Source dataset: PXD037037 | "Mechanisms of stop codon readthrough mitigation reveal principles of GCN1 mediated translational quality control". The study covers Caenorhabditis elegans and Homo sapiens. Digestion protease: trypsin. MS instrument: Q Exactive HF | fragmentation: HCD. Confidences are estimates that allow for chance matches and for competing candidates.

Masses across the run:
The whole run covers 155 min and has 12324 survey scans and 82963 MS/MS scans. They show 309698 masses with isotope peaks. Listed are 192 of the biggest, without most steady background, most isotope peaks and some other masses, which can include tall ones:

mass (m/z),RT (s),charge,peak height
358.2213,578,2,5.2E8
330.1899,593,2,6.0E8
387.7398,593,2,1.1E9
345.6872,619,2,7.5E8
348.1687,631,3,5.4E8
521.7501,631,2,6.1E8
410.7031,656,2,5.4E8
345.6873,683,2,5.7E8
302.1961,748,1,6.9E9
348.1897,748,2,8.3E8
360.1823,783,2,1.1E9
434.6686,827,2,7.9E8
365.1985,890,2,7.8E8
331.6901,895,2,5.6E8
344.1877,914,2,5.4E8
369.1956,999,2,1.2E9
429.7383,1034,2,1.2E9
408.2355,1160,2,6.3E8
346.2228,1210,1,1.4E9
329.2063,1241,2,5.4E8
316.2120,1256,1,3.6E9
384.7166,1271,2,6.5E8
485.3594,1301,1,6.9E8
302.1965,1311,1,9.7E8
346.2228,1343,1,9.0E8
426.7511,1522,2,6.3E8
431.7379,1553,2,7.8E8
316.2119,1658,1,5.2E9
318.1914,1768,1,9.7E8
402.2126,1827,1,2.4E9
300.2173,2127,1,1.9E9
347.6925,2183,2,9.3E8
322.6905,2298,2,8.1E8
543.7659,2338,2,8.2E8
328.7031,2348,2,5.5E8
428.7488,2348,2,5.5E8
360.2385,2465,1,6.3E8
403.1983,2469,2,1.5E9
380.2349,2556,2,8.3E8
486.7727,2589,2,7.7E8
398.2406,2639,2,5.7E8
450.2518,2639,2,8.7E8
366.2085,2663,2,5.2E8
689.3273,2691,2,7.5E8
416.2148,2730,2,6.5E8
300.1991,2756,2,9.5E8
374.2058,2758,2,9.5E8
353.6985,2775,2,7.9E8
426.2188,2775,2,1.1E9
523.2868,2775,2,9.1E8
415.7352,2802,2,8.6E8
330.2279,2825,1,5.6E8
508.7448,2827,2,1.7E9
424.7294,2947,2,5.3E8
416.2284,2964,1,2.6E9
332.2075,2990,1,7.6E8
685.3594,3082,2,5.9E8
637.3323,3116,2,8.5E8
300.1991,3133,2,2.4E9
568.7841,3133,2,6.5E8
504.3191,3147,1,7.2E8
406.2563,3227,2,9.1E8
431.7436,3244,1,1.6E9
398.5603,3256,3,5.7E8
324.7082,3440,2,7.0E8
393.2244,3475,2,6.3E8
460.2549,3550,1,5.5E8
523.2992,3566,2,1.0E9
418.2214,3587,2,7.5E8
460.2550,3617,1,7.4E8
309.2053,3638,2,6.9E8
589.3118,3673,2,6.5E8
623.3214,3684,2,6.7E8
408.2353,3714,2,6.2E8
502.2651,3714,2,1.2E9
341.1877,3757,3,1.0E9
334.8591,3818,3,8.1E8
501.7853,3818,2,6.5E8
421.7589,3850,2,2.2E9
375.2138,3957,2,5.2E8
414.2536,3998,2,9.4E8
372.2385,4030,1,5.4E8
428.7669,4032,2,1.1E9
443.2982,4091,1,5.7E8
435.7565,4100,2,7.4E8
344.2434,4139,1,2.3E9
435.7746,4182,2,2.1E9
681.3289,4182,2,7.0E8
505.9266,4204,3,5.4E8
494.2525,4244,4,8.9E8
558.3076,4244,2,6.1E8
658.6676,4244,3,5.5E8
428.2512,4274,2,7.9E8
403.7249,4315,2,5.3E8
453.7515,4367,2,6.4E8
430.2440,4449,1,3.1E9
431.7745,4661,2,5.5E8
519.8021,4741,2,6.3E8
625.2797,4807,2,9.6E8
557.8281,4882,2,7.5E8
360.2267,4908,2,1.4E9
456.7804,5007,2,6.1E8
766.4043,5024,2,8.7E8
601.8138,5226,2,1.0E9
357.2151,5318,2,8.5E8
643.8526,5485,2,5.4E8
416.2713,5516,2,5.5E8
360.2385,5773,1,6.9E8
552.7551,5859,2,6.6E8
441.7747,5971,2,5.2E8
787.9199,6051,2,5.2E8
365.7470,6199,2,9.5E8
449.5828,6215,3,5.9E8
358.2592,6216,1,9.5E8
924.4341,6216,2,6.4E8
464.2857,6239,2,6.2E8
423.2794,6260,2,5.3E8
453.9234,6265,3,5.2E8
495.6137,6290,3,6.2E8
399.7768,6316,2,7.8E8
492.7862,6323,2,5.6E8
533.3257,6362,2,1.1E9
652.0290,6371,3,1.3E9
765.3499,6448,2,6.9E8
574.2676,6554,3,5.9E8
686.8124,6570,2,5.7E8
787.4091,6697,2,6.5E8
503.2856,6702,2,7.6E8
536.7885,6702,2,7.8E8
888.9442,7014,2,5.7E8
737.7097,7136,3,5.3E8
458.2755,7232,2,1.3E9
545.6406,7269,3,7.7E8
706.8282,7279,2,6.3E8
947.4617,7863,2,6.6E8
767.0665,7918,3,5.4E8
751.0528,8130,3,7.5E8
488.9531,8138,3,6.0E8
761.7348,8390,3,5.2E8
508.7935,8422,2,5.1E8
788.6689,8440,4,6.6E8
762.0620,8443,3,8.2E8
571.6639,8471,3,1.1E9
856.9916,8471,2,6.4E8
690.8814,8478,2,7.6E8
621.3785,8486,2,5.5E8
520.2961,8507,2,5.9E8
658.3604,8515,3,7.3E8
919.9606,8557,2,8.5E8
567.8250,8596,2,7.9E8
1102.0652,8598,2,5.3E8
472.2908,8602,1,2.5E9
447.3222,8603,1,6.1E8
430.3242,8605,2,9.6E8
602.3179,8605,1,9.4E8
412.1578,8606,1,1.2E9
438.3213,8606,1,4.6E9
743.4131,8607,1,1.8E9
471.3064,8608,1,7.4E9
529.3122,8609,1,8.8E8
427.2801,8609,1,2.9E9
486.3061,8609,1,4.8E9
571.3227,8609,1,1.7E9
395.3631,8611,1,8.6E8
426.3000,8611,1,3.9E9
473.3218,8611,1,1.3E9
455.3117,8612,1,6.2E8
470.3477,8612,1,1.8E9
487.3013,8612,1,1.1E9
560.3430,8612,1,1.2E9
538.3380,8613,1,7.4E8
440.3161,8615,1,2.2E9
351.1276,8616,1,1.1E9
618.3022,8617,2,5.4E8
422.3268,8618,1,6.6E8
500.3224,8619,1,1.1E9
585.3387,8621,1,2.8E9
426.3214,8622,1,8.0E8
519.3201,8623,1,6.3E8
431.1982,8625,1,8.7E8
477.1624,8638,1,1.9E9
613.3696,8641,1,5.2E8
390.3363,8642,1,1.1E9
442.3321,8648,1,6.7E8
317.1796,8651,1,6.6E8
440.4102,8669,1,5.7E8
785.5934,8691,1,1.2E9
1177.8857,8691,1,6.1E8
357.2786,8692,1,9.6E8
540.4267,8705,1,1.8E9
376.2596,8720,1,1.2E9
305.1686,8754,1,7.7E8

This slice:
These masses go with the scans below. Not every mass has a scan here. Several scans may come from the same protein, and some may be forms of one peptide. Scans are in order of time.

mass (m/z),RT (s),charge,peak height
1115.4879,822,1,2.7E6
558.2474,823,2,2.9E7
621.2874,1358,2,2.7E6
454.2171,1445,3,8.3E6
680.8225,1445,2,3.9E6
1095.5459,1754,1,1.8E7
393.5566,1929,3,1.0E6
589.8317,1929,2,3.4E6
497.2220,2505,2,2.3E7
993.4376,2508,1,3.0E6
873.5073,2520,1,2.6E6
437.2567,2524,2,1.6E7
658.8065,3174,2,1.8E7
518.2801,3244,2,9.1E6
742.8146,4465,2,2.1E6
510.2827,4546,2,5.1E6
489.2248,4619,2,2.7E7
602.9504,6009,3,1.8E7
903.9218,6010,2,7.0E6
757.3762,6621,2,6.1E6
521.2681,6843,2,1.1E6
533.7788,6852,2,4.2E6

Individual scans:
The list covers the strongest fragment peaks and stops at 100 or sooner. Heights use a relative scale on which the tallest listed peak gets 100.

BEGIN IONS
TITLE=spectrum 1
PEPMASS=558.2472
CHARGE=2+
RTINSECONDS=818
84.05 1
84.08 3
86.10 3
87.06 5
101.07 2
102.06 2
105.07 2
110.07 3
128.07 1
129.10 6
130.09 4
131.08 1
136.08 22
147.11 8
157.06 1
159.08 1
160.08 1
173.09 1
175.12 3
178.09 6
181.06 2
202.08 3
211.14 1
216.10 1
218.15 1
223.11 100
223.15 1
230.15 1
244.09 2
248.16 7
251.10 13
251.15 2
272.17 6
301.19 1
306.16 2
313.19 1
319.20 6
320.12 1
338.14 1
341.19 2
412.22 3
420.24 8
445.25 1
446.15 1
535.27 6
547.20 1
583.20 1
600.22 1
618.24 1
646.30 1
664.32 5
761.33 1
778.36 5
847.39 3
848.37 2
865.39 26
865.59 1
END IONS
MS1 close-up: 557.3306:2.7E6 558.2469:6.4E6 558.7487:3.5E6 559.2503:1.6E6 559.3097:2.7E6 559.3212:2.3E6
First choice: SYSNEDTATK, probability 0.99
Source protein: Probable elongation factor 1-gamma (eef-1G, P54412)
Assigned peaks:
imm. E-H2O 84.05
imm. K-NH3 84.08
imm. N 87.06
imm. E 102.06
y(1)-H2O 129.10
y(1)-NH3 130.09
imm. Y 136.08
y(1) 147.11
TA internal 173.09
SN internal 202.08
NE-CO internal 216.10
a(2) 223.11
y(2)-H2O 230.15
NE internal 244.09
y(2) 248.16
b(2) 251.10
y(3)-H2O 301.19
y(3) 319.20
b(3)-H2O 320.12
b(3) 338.14
y(4) 420.24
SNED internal 446.15
y(5) 535.27
y(6)-H2O 646.30
y(6) 664.32
y(7)-NH3 761.33
y(7) 778.36
y(8)-H2O 847.39
y(8)-NH3 848.37
y(8) 865.39

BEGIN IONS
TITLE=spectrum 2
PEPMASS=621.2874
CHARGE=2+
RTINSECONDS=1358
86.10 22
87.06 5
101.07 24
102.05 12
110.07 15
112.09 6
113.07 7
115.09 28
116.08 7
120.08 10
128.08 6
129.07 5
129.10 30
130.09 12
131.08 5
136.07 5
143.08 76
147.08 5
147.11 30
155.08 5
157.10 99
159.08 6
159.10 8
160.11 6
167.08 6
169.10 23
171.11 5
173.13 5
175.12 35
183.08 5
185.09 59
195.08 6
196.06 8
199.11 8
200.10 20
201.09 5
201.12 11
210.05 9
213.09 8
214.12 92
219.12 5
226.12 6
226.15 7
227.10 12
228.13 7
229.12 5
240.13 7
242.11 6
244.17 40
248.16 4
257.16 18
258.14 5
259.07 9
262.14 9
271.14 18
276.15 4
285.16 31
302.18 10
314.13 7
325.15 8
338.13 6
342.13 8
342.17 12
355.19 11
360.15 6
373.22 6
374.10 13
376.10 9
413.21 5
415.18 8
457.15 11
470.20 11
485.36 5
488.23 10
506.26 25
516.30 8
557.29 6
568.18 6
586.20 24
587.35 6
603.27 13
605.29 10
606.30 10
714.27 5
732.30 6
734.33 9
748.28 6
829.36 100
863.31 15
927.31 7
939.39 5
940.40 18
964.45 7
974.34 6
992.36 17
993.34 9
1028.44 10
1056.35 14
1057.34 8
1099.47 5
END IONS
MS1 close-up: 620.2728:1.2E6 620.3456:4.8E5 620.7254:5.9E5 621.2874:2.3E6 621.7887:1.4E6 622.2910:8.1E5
First choice: AAAAQPEDDEPK, probability 0.99
Source protein: Probable elongation factor 1-gamma (eef-1G, P54412)
Assigned peaks:
imm. Q 101.07
imm. E 102.05
a(2) 115.09
y(1)-H2O 129.10
y(1)-NH3 130.09
b(2) 143.08
y(1) 147.11
b(3) 214.12
y(2)-H2O 226.15
y(2) 244.17
a(4) 257.16
AAQ internal 271.14
b(4) 285.16
PED internal 342.13
AAAQ internal 342.17
y(3)-H2O 355.19
b(5) 413.21
y(7)++ 415.18
PEDD internal 457.15
y(8)-H2O++ 470.20
y(4) 488.23
PEDDE internal 586.20
y(5) 603.27
y(6) 732.30
y(7) 829.36
y(8)-H2O 939.39
y(8)-NH3 940.40
y(9) 1028.44
y(10) 1099.47

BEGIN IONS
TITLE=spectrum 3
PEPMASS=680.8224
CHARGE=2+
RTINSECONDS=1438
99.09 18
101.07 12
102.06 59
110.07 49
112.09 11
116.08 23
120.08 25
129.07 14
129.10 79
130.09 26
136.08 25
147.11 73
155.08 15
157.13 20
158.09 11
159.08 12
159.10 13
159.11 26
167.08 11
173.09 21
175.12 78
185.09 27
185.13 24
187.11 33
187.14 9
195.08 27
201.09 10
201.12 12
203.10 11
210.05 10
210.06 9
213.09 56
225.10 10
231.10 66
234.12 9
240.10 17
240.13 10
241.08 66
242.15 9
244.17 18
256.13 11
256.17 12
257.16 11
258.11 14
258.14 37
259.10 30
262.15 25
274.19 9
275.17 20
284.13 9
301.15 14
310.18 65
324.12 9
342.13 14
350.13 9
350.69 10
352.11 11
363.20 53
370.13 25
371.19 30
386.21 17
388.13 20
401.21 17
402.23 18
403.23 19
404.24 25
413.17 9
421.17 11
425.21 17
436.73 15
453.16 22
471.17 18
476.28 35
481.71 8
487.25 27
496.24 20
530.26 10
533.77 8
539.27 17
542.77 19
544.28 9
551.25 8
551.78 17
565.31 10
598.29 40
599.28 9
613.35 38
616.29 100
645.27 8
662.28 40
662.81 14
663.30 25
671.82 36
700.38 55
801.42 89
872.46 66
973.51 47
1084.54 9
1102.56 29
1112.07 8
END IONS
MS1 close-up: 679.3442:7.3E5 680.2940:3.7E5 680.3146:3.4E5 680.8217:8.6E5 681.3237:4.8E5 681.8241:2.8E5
First choice: EEETATSHITSR, probability 0.99
Source protein: Conserved Edge Expressed protein (cee-1, Q19824)
Assigned peaks:
a(1) 102.06
imm. H 110.07
imm. R-NH3 112.09
TA-H2O internal 155.08
y(1)-NH3 158.09
TA internal 173.09
y(1) 175.12
SH internal 225.10
a(2) 231.10
b(2)-H2O 241.08
b(2) 259.10
y(2) 262.15
y(6)++ 350.69
y(3) 363.20
b(3)-H2O 370.13
y(7)++ 401.21
y(8)++ 436.73
b(4)-H2O 471.17
y(4) 476.28
y(9)++ 487.25
y(10)-H2O++ 542.77
y(10)++ 551.78
y(5) 613.35
y(11)++ 616.29
prec-H2O++ 671.82
y(6) 700.38
y(7) 801.42
y(8) 872.46
y(9) 973.51
y(10)-H2O 1084.54
y(10) 1102.56

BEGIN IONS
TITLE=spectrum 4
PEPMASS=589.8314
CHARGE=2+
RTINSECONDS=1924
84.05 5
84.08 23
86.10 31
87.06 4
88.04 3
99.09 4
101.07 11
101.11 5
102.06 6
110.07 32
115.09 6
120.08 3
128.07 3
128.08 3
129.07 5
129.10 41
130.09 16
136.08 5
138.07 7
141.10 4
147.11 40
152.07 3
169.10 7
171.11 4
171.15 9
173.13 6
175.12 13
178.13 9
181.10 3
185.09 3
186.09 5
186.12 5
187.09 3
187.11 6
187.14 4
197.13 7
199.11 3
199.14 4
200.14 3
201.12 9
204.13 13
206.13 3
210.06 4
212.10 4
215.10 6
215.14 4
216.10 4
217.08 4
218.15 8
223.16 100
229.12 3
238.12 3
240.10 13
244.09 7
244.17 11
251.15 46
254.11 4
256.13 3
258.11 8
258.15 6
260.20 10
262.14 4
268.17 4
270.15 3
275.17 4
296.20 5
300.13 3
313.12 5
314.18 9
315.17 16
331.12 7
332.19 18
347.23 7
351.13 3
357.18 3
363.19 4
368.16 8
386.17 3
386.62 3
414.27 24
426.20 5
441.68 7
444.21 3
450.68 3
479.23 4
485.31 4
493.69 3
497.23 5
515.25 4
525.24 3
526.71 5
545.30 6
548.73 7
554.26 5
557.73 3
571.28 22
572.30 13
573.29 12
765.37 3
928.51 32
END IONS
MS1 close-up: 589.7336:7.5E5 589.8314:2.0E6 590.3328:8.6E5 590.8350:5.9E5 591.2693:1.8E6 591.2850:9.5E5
First choice: HIPASTSAPVAK, probability 0.90
Source protein: Bromo domain-containing protein (CELE_F13C5.2, O76561)
Assigned peaks:
imm. K-NH3 84.08
imm. L/I 86.10
imm. K 101.11
imm. H 110.07
y(1)-H2O 129.10
y(1)-NH3 130.09
y(1) 147.11
y(2)-H2O 200.14
y(2)-NH3 201.12
y(2) 218.15
a(2) 223.16
PAS-H2O internal 238.12
b(2) 251.15
PAS internal 256.13
APV internal 268.17
PAST internal 357.18
y(4) 414.27
PASTS internal 444.21
y(5) 485.31
PASTSA internal 515.25
y(10) 928.51

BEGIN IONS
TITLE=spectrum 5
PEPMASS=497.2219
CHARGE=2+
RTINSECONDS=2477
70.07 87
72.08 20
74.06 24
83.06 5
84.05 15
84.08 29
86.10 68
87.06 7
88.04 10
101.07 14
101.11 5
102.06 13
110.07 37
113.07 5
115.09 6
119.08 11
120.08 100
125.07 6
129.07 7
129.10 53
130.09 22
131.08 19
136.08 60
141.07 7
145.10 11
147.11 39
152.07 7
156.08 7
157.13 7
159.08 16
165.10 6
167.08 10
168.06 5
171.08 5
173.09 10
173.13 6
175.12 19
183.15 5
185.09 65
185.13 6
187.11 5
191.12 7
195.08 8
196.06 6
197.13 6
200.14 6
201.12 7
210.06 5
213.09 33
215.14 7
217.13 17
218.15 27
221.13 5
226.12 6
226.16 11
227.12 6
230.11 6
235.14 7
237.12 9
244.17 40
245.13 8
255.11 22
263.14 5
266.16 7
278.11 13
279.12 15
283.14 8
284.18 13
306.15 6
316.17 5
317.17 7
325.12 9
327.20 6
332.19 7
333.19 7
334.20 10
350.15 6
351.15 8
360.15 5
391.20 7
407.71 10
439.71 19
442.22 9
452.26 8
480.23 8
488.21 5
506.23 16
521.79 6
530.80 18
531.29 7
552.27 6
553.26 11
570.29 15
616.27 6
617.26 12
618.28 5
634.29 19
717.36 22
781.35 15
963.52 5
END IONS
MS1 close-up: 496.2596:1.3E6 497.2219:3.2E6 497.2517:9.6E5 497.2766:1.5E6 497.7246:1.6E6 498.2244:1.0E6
First choice: DPFQDM(ox)PK, probability 0.99
Source protein: Probable elongation factor 1-gamma (eef-1G, P54412)
Assigned peaks:
imm. P 70.07
imm. Q-NH3 84.05
imm. K-NH3 84.08
a(1) 88.04
imm. Q 101.07
imm. K 101.11
imm. F 120.08
y(1)-H2O 129.10
y(1)-NH3 130.09
y(1) 147.11
a(2) 185.09
b(2)-H2O 195.08
b(2) 213.09
y(2)-H2O 226.16
y(2) 244.17
y(3)-CH4SO 327.20
b(3) 360.15
y(3) 391.20
y(7)-CH4SO++ 407.71
y(7)++ 439.71
b(4) 488.21
y(4) 506.23
y(5)-CH4SO 570.29
y(5)-H2O 616.27
y(5)-NH3 617.26
y(5) 634.29
y(6)-CH4SO 717.36
y(6) 781.35

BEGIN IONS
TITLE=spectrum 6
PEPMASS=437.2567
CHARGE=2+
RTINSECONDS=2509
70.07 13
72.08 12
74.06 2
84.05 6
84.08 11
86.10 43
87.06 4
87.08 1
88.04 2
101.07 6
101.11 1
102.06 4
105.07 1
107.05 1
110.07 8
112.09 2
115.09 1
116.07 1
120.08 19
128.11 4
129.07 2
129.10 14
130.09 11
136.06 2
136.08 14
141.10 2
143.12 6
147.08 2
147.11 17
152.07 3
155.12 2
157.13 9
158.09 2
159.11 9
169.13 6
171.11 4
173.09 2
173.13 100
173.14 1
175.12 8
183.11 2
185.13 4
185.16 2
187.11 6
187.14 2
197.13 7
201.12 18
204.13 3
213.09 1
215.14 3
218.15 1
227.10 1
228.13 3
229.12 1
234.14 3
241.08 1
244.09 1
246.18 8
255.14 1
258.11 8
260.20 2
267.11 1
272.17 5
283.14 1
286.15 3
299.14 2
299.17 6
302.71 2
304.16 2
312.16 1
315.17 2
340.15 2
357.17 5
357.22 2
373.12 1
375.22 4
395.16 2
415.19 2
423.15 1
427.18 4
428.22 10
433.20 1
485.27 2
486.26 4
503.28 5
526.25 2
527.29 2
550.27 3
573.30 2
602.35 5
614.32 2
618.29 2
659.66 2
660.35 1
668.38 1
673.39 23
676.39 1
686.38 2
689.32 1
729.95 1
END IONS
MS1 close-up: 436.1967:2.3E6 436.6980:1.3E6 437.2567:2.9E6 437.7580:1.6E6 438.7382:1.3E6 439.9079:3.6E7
First choice: SIAVQEVK, probability 0.99
Source protein: Cuticle protein (CELE_E04F6.8, Q19063)
Assigned peaks:
imm. V 72.08
imm. E-H2O 84.05
imm. K-NH3 84.08
imm. L/I 86.10
imm. Q 101.07
imm. K 101.11
imm. E 102.06
y(1)-H2O 129.10
y(1)-NH3 130.09
AV-CO internal 143.12
y(1) 147.11
IA-CO internal 157.13
AV internal 171.11
a(2) 173.13
b(2)-H2O 183.11
IA internal 185.13
b(2) 201.12
VQ internal 228.13
EV internal 229.12
y(2) 246.18
QE internal 258.11
AVQ internal 299.17
VQE internal 357.17
y(3)-H2O 357.22
y(3) 375.22
y(4)-H2O 485.27
y(4)-NH3 486.26
y(4) 503.28
y(5) 602.35
y(6) 673.39

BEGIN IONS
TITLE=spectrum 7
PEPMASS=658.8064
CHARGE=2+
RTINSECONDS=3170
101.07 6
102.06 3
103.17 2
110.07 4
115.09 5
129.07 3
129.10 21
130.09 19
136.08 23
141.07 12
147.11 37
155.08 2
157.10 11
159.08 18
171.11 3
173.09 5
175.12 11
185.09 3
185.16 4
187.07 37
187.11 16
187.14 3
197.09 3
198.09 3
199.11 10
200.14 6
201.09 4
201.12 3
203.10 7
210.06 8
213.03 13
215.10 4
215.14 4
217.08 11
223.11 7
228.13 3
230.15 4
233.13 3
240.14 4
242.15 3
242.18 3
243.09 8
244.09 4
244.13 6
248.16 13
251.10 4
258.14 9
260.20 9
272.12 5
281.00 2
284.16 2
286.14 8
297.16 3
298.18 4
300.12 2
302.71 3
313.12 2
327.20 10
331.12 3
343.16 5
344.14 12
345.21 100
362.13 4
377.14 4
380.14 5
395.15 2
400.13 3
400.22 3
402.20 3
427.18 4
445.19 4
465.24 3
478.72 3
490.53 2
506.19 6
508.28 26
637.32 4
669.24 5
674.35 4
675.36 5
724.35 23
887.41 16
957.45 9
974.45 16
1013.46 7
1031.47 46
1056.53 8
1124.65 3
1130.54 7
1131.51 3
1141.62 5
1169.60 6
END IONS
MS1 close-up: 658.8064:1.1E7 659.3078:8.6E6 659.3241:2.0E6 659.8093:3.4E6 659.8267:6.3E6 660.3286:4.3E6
First choice: ADVGSYSEYPTK, probability 0.99
Source protein: Cuticle protein (CELE_E04F6.8, Q19063)
Assigned peaks:
imm. E 102.06
y(1)-H2O 129.10
y(1)-NH3 130.09
imm. Y 136.08
y(1) 147.11
VG internal 157.10
a(2) 159.08
PT-CO internal 171.11
b(2) 187.07
DV-CO internal 187.11
PT internal 199.11
DV internal 215.10
SE internal 217.08
SY-CO internal 223.11
y(2)-H2O 230.15
VGS internal 244.13
y(2) 248.16
SY internal 251.10
a(3) 258.14
DVG internal 272.12
b(3) 286.14
y(3)-H2O 327.20
b(4) 343.16
y(3) 345.21
y(8)-H2O++ 478.72
y(4) 508.28
y(5) 637.32
y(6) 724.35
y(7) 887.41
y(8) 974.45
y(9)-H2O 1013.46
y(9) 1031.47
y(10) 1130.54

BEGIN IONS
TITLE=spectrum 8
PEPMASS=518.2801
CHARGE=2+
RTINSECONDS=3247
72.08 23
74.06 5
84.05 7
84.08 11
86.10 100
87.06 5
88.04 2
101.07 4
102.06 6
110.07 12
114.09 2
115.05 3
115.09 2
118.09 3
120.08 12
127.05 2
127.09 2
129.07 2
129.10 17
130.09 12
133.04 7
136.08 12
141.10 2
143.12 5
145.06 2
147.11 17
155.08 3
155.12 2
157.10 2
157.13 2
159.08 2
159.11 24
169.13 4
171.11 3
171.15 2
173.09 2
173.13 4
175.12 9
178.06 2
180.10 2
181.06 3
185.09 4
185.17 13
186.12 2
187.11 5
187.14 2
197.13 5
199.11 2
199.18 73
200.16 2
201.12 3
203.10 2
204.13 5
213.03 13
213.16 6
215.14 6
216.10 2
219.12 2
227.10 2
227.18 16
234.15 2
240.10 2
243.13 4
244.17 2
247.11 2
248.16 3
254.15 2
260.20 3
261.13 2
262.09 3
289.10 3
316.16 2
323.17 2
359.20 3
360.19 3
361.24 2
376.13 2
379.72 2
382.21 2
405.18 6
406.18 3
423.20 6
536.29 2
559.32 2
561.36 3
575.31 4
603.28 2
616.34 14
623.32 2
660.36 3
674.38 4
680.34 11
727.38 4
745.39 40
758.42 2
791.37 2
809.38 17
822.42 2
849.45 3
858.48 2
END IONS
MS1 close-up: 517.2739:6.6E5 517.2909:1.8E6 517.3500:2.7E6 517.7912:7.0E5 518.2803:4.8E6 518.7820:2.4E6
First choice: LIEGSITM(ox)R, probability 0.99
Source protein: Intramembrane protease 2 (imp-2, P49049)
Assigned peaks:
imm. T 74.06
imm. E-H2O 84.05
imm. L/I 86.10
imm. E 102.06
y(1) 175.12
a(2) 199.18
b(2) 227.18
y(3)-CH4SO 359.20
y(3)-NH3 406.18
y(3) 423.20
y(4) 536.29
y(5)-CH4SO 559.32
y(6)-CH4SO 616.34
y(5) 623.32
y(6) 680.34
y(7)-CH4SO 745.39
y(7)-H2O 791.37
y(7) 809.38

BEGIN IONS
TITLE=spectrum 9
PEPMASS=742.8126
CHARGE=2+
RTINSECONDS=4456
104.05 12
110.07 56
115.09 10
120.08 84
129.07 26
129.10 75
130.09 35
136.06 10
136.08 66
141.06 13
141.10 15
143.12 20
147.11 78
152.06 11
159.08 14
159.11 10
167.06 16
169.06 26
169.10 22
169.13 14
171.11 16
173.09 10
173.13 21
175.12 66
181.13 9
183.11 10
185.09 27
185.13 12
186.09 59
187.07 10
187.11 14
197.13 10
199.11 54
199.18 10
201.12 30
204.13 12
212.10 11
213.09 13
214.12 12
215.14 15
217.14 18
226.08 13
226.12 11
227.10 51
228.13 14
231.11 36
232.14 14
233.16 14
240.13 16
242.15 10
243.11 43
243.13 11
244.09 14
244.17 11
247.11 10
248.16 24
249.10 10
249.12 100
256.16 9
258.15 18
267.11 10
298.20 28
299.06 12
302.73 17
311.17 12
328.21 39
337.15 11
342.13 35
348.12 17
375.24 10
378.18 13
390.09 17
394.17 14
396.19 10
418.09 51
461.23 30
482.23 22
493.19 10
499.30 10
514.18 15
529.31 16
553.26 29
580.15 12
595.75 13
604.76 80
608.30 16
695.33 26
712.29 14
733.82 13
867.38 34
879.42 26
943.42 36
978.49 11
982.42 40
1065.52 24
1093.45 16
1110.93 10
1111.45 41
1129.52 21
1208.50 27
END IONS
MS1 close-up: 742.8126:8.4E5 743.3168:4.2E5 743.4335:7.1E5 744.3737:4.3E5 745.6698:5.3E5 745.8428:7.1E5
First choice: EFPEDGDSFGQEK, probability 0.95
Source protein: Bromo domain-containing protein (CELE_F13C5.2, O76561)
Assigned peaks:
imm. F 120.08
y(1)-H2O 129.10
y(1)-NH3 130.09
y(1) 147.11
a(2) 249.12
y(2)-H2O 258.15
PED internal 342.13
y(4) 461.23
PEDGD internal 514.18
y(11)-H2O++ 595.75
y(11)++ 604.76
y(5) 608.30
y(6) 695.33
prec-H2O++ 733.82
y(8) 867.38
y(9) 982.42
y(10)-H2O 1093.45
y(10) 1111.45
y(11) 1208.50
Probable second peptide in the scan: GQGLSVGSM(ox)VAGYDK, 2+, precursor 742.86. Ions: b(2) 186.09, b(3) 243.11, y(4) 482.23, y(5) 553.26, y(9) 943.42, y(11) 1129.52

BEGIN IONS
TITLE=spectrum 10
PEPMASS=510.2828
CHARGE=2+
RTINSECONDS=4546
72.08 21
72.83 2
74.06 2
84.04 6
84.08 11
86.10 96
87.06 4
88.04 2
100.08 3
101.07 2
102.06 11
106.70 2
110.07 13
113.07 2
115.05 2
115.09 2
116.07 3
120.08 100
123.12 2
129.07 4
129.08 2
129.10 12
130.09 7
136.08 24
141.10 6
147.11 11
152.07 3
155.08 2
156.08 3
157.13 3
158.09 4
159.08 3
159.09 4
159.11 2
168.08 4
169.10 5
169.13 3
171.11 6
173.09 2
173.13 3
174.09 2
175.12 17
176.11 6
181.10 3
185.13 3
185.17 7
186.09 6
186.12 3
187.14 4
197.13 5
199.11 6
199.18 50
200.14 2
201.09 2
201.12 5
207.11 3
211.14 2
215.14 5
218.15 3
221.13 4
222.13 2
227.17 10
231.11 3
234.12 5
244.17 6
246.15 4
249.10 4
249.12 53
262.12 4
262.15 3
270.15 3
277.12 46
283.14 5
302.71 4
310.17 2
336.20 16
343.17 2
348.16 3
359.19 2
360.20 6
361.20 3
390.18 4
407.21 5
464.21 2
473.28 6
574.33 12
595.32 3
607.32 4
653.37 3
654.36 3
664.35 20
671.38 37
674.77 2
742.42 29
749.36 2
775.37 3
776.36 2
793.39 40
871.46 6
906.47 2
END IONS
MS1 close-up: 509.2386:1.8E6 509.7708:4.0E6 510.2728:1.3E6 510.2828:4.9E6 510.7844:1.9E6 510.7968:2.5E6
Relative to scan 8, the neutral mass is about 15.99 Da lighter. Shared peaks include that scan's b(2) and y(1). Moved by the same mass: scan 8's y(3) to 407.21, y(5) to 607.32, y(6) to 664.35, y(7) to 793.39.
First choice: LIEGSITMR, probability 0.99
Source protein: Intramembrane protease 2 (imp-2, P49049)
Assigned peaks:
imm. T 74.06
imm. E-H2O 84.04
imm. L/I 86.10
imm. E 102.06
y(1)-NH3 158.09
y(1) 175.12
a(2) 199.18
b(2) 227.17
GSIT internal 359.19
y(3)-NH3 390.18
y(3) 407.21
y(5) 607.32
y(6) 664.35
y(7)-H2O 775.37
y(7)-NH3 776.36
y(7) 793.39
y(8) 906.47
Probable second peptide in the scan: FEAPTLNAR, 2+, precursor 509.77. Ions: y(2) 246.15, b(2) 277.12, b(3) 348.16, y(3) 360.20, y(4) 473.28, y(5) 574.33, y(6) 671.38, y(7) 742.42, y(8) 871.46

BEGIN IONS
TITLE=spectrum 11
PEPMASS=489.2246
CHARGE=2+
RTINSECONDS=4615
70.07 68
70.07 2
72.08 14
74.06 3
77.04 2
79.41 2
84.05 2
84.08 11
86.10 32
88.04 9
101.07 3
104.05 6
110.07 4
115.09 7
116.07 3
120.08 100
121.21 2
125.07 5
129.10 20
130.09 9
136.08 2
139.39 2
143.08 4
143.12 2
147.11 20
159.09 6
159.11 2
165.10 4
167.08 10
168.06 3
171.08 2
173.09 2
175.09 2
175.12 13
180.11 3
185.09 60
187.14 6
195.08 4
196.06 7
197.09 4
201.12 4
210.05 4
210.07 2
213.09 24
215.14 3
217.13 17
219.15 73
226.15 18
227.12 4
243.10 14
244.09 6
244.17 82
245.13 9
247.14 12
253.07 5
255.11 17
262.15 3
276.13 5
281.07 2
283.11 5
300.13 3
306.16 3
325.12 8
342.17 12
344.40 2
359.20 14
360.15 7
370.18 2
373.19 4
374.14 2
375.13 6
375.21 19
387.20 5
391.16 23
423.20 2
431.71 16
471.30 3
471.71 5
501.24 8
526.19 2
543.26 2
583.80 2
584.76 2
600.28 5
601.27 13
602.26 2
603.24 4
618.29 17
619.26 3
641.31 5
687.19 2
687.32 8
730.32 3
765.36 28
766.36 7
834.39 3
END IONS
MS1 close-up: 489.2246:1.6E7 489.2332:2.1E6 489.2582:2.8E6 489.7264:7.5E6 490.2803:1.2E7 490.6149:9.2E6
Relative to scan 5, the neutral mass is about 15.99 Da lighter. Recurring here: that scan's b(2), b(3), y(1) and y(2). Moved by the same mass, divided by the ion's charge: scan 5's y(3) to 375.21, y(5) to 618.29, y(6) to 765.36, y(7)++ to 431.71.
First choice: DPFQDMPK, probability 0.99
Source protein: Probable elongation factor 1-gamma (eef-1G, P54412)
Assigned peaks:
imm. P 70.07
imm. Q-NH3 84.05
imm. K-NH3 84.08
a(1) 88.04
imm. Q 101.07
imm. M 104.05
imm. F 120.08
y(1)-H2O 129.10
y(1)-NH3 130.09
y(1) 147.11
a(2) 185.09
b(2)-H2O 195.08
b(2) 213.09
PF-CO internal 217.13
y(2)-H2O 226.15
QD internal 244.09
y(2) 244.17
PF internal 245.13
FQ internal 276.13
b(3) 360.15
PFQ internal 373.19
QDM internal 375.13
y(3) 375.21
FQD internal 391.16
y(7)-NH3++ 423.20
y(7)++ 431.71
y(5)-H2O 600.28
y(5)-NH3 601.27
b(5) 603.24
y(5) 618.29
y(6) 765.36

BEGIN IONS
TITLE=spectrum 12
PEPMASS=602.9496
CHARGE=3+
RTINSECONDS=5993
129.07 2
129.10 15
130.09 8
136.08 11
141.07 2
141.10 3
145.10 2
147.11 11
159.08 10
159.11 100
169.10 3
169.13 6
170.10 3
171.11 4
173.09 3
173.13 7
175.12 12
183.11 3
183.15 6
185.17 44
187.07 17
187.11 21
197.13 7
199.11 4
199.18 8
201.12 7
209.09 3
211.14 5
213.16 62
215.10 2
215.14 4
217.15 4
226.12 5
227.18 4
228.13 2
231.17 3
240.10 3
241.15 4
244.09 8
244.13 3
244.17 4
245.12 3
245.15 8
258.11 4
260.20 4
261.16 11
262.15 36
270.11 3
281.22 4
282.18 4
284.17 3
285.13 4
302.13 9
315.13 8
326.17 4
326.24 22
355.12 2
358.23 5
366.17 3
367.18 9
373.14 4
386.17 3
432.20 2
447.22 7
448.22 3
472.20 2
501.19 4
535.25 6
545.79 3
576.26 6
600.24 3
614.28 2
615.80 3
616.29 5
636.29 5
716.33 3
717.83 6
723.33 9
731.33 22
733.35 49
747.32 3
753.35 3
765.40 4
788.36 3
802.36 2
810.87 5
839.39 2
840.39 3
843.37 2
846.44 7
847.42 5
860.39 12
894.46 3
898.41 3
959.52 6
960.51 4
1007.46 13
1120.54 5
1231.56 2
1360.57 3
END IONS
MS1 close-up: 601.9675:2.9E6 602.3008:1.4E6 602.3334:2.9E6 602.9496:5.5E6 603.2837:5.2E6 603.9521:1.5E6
First choice: SVDAGEQIFHFEGENK, probability 0.99
Source protein: Cuticle protein (CELE_E04F6.8, Q19063)
Assigned peaks:
y(1)-H2O 129.10
y(1)-NH3 130.09
y(1) 147.11
a(2) 159.11
b(2)-H2O 169.10
b(2) 187.11
AGE-H2O internal 240.10
DAG internal 244.09
y(2)-NH3 244.13
AGE internal 258.11
y(2) 261.16
b(3) 302.13
GEQ internal 315.13
DAGE internal 373.14
AGEQ internal 386.17
FHF internal 432.20
y(4) 447.22
y(5) 576.26
y(10)-H2O++ 615.80
b(11)++ 616.29
y(12)++ 717.83
y(6) 723.33
y(13)++ 753.35
y(14)-NH3++ 802.36
y(14)++ 810.87
y(7)-NH3 843.37
y(7) 860.39
y(8) 1007.46
y(9) 1120.54
b(11) 1231.56

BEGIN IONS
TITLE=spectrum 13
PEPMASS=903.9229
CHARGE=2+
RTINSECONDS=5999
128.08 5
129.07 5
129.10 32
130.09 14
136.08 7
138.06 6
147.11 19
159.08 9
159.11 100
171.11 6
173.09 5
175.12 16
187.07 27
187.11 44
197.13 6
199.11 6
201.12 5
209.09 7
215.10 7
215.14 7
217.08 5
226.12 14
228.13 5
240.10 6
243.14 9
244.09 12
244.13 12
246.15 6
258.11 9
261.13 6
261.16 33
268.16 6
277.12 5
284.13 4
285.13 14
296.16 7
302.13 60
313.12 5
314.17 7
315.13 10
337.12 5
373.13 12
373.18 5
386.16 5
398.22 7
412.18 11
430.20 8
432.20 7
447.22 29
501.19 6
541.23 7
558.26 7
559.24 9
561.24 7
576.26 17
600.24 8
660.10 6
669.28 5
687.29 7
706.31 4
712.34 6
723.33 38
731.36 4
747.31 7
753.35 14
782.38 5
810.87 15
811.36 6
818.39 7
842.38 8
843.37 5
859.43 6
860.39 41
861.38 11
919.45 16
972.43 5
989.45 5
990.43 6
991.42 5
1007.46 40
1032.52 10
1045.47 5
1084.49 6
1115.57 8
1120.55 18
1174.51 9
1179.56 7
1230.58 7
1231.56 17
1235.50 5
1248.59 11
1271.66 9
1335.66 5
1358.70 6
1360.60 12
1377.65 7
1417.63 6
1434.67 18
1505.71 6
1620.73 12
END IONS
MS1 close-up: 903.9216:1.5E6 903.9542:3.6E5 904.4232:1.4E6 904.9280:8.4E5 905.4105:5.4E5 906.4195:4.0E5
Same neutral mass as scan 12, in a different charge state and at about the same time. The peaks in common include that scan's y(4), y(5), y(6), y(7), y(8), y(9), y(13)++ and y(14)++.
First choice: SVDAGEQIFHFEGENK, probability 0.99
Source protein: Cuticle protein (CELE_E04F6.8, Q19063)
Assigned peaks:
AG internal 129.07
y(1)-H2O 129.10
y(1)-NH3 130.09
y(1) 147.11
DA-CO internal 159.08
a(2) 159.11
DA internal 187.07
b(2) 187.11
VD internal 215.10
EQ-H2O internal 240.10
EN internal 244.09
y(2)-NH3 244.13
EQ internal 258.11
y(2) 261.16
FE internal 277.12
b(3)-H2O 284.13
FH internal 285.13
b(3) 302.13
GEQ internal 315.13
DAGE internal 373.13
AGEQ internal 386.16
IFH internal 398.22
b(5)-H2O 412.18
b(5) 430.20
FHF internal 432.20
y(4) 447.22
b(6)-H2O 541.23
y(5)-H2O 558.26
b(6) 559.24
FHFE internal 561.24
y(5) 576.26
b(7)-H2O 669.28
b(7) 687.29
y(6)-NH3 706.31
y(6) 723.33
y(13)++ 753.35
b(8)-H2O 782.38
y(14)++ 810.87
y(7)-H2O 842.38
y(7)-NH3 843.37
y(7) 860.39
y(8)-H2O 989.45
y(8)-NH3 990.43
y(8) 1007.46
b(10) 1084.49
y(9) 1120.55
y(10)-H2O 1230.58
b(11) 1231.56
y(10) 1248.59
b(12) 1360.60
y(11) 1377.65
b(13) 1417.63
y(12) 1434.67
y(13) 1505.71
y(14) 1620.73

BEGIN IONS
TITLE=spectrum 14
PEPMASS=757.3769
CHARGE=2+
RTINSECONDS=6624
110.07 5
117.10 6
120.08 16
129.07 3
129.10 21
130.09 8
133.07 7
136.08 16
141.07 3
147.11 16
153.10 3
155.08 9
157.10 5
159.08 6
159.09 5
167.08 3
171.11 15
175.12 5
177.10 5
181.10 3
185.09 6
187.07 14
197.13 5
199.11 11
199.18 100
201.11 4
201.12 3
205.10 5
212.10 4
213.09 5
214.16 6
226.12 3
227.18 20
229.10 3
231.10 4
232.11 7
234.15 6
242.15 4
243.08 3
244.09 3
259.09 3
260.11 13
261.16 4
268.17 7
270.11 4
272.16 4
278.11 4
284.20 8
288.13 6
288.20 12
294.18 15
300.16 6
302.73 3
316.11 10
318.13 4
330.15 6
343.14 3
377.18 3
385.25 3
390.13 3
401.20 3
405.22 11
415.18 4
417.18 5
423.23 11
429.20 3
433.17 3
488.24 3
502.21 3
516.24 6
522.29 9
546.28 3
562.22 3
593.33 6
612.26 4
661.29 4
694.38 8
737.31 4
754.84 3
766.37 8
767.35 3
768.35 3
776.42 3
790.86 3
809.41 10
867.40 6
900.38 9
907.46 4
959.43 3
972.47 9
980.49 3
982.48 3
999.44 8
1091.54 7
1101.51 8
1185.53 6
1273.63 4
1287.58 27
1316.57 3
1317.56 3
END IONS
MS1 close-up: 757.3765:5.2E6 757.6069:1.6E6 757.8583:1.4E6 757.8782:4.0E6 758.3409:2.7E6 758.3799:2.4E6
First choice: LIGEEYDTAVEFK, probability 0.99
Source protein: Bromo domain-containing protein (CELE_F13C5.2, O76561)
Assigned peaks:
imm. F 120.08
y(1)-H2O 129.10
y(1)-NH3 130.09
imm. Y 136.08
y(1) 147.11
GE-CO internal 159.08
IG internal 171.11
GE internal 187.07
a(2) 199.18
b(2) 227.18
EE-CO internal 231.10
EE internal 259.09
TAV internal 272.16
b(3) 284.20
y(2) 294.18
IGE internal 300.16
GEE internal 316.11
TAVE internal 401.20
y(3)-H2O 405.22
y(3) 423.23
IGEE internal 429.20
y(4) 522.29
y(5) 593.33
y(6) 694.38
y(7) 809.41
y(8) 972.47
b(10) 1091.54
y(9) 1101.51
y(11) 1287.58

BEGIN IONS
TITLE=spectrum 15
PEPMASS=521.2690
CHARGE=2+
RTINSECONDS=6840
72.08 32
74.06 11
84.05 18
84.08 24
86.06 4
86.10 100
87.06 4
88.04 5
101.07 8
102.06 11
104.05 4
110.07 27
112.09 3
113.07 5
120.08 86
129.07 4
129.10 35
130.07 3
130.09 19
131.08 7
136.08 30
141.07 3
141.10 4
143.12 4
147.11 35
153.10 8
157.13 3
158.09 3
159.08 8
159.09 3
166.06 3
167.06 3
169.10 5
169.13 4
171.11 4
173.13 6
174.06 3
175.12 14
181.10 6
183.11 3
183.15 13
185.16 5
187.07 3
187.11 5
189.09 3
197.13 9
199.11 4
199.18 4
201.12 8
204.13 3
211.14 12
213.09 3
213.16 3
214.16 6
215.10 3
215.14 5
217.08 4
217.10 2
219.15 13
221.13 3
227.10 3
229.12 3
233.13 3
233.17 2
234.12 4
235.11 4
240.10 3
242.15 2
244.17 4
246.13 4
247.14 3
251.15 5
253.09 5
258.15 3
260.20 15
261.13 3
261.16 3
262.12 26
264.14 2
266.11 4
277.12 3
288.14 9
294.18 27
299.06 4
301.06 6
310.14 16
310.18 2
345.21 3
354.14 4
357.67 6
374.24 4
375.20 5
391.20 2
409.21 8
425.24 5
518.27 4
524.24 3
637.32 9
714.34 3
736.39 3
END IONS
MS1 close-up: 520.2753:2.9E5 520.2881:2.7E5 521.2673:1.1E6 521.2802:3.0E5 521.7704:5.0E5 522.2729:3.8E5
First choice: GTFVLDN(deam)FK, probability 0.99
Source protein: Probable elongation factor 1-gamma (eef-1G, P54412)
Assigned peaks:
imm. V 72.08
imm. T 74.06
imm. K-NH3 84.08
imm. L/I 86.10
imm. D 88.04
imm. F 120.08
y(1)-H2O 129.10
y(1)-NH3 130.09
a(2) 131.08
b(2)-H2O 141.07
y(1) 147.11
b(2) 159.08
b(3)-H2O 288.14
y(2) 294.18
y(3)-H2O 391.20
y(3) 409.21
y(4) 524.24
y(5) 637.32
y(6) 736.39

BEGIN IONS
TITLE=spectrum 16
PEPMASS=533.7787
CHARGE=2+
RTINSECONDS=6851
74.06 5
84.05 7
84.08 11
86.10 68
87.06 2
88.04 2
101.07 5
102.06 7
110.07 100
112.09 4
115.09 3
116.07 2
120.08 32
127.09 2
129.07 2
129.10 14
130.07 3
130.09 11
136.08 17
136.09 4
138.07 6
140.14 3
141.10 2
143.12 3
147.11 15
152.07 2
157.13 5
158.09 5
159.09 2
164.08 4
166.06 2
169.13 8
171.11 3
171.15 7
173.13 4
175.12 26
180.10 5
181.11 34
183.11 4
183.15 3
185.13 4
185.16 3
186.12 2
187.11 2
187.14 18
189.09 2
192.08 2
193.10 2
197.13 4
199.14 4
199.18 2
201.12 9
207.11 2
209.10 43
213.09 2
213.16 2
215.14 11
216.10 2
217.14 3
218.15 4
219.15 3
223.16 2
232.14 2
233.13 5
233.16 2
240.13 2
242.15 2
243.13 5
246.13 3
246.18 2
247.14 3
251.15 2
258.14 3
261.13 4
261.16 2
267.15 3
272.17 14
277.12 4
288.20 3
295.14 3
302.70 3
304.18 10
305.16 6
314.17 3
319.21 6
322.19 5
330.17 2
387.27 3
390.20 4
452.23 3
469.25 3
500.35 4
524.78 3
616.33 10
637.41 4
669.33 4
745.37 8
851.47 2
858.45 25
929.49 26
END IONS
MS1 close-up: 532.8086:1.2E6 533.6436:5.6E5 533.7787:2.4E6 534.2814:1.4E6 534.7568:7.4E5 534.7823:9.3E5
First choice: HALEFFFR, probability 0.99
Source protein: Conserved Edge Expressed protein (cee-1, Q19824)
Assigned peaks:
imm. E-H2O 84.05
imm. L/I 86.10
imm. E 102.06
imm. H 110.07
imm. R-NH3 112.09
imm. F 120.08
AL-CO internal 157.13
y(1)-NH3 158.09
y(1) 175.12
a(2) 181.11
AL internal 185.13
b(2) 209.10
LE-CO internal 215.14
LE internal 243.13
FF-CO internal 267.15
EF internal 277.12
FF internal 295.14
b(3)-H2O 304.18
y(2)-NH3 305.16
ALE internal 314.17
b(3) 322.19
LEF internal 390.20
y(3)-NH3 452.23
y(3) 469.25
y(4) 616.33
b(6) 745.37
y(6) 858.45
y(7) 929.49

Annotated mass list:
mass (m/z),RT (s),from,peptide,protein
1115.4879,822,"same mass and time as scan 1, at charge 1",SYSNEDTATK,eef-1G
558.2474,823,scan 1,SYSNEDTATK,eef-1G
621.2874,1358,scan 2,AAAAQPEDDEPK,eef-1G
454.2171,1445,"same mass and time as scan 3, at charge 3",EEETATSHITSR,cee-1
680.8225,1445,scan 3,EEETATSHITSR,cee-1
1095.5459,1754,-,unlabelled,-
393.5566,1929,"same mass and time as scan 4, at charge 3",HIPASTSAPVAK,Bromo domain-containing protein (O76561)
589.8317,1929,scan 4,HIPASTSAPVAK,Bromo domain-containing protein (O76561)
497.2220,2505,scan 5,DPFQDM(ox)PK,eef-1G
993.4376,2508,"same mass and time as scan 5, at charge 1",DPFQDM(ox)PK,eef-1G
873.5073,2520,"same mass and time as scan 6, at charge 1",SIAVQEVK,Cuticle protein (Q19063)
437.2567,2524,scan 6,SIAVQEVK,Cuticle protein (Q19063)
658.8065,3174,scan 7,ADVGSYSEYPTK,Cuticle protein (Q19063)
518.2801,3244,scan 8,LIEGSITM(ox)R,imp-2
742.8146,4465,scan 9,EFPEDGDSFGQEK,Bromo domain-containing protein (O76561)
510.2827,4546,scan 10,LIEGSITMR,imp-2
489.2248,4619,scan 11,DPFQDMPK,eef-1G
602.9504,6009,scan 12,SVDAGEQIFHFEGENK,Cuticle protein (Q19063)
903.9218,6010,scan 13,SVDAGEQIFHFEGENK,Cuticle protein (Q19063)
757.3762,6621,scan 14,LIGEEYDTAVEFK,Bromo domain-containing protein (O76561)
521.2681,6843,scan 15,GTFVLDN(deam)FK,eef-1G
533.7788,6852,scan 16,HALEFFFR,cee-1

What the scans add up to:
- Scans 1, 2, 5, 11 and 15: 4 peptides of Probable elongation factor 1-gamma (eef-1G, P54412). These scans cover residues 224-235, 241-257 and 259-268 of its 398 residues.
- Scans 3 and 16: 2 peptides of Conserved Edge Expressed protein (cee-1, Q19824). These scans cover residues 48-55 and 306-317 of its 362 residues.
- Scans 4, 9 and 14: 3 peptides of Bromo domain-containing protein (CELE_F13C5.2, O76561). These scans cover residues 172-184, 222-234 and 309-320 of its 374 residues.
- Scans 6, 7, 12 and 13: 3 peptides of Cuticle protein (CELE_E04F6.8, Q19063). These scans cover residues 22-29, 48-63 and 94-105 of its 128 residues.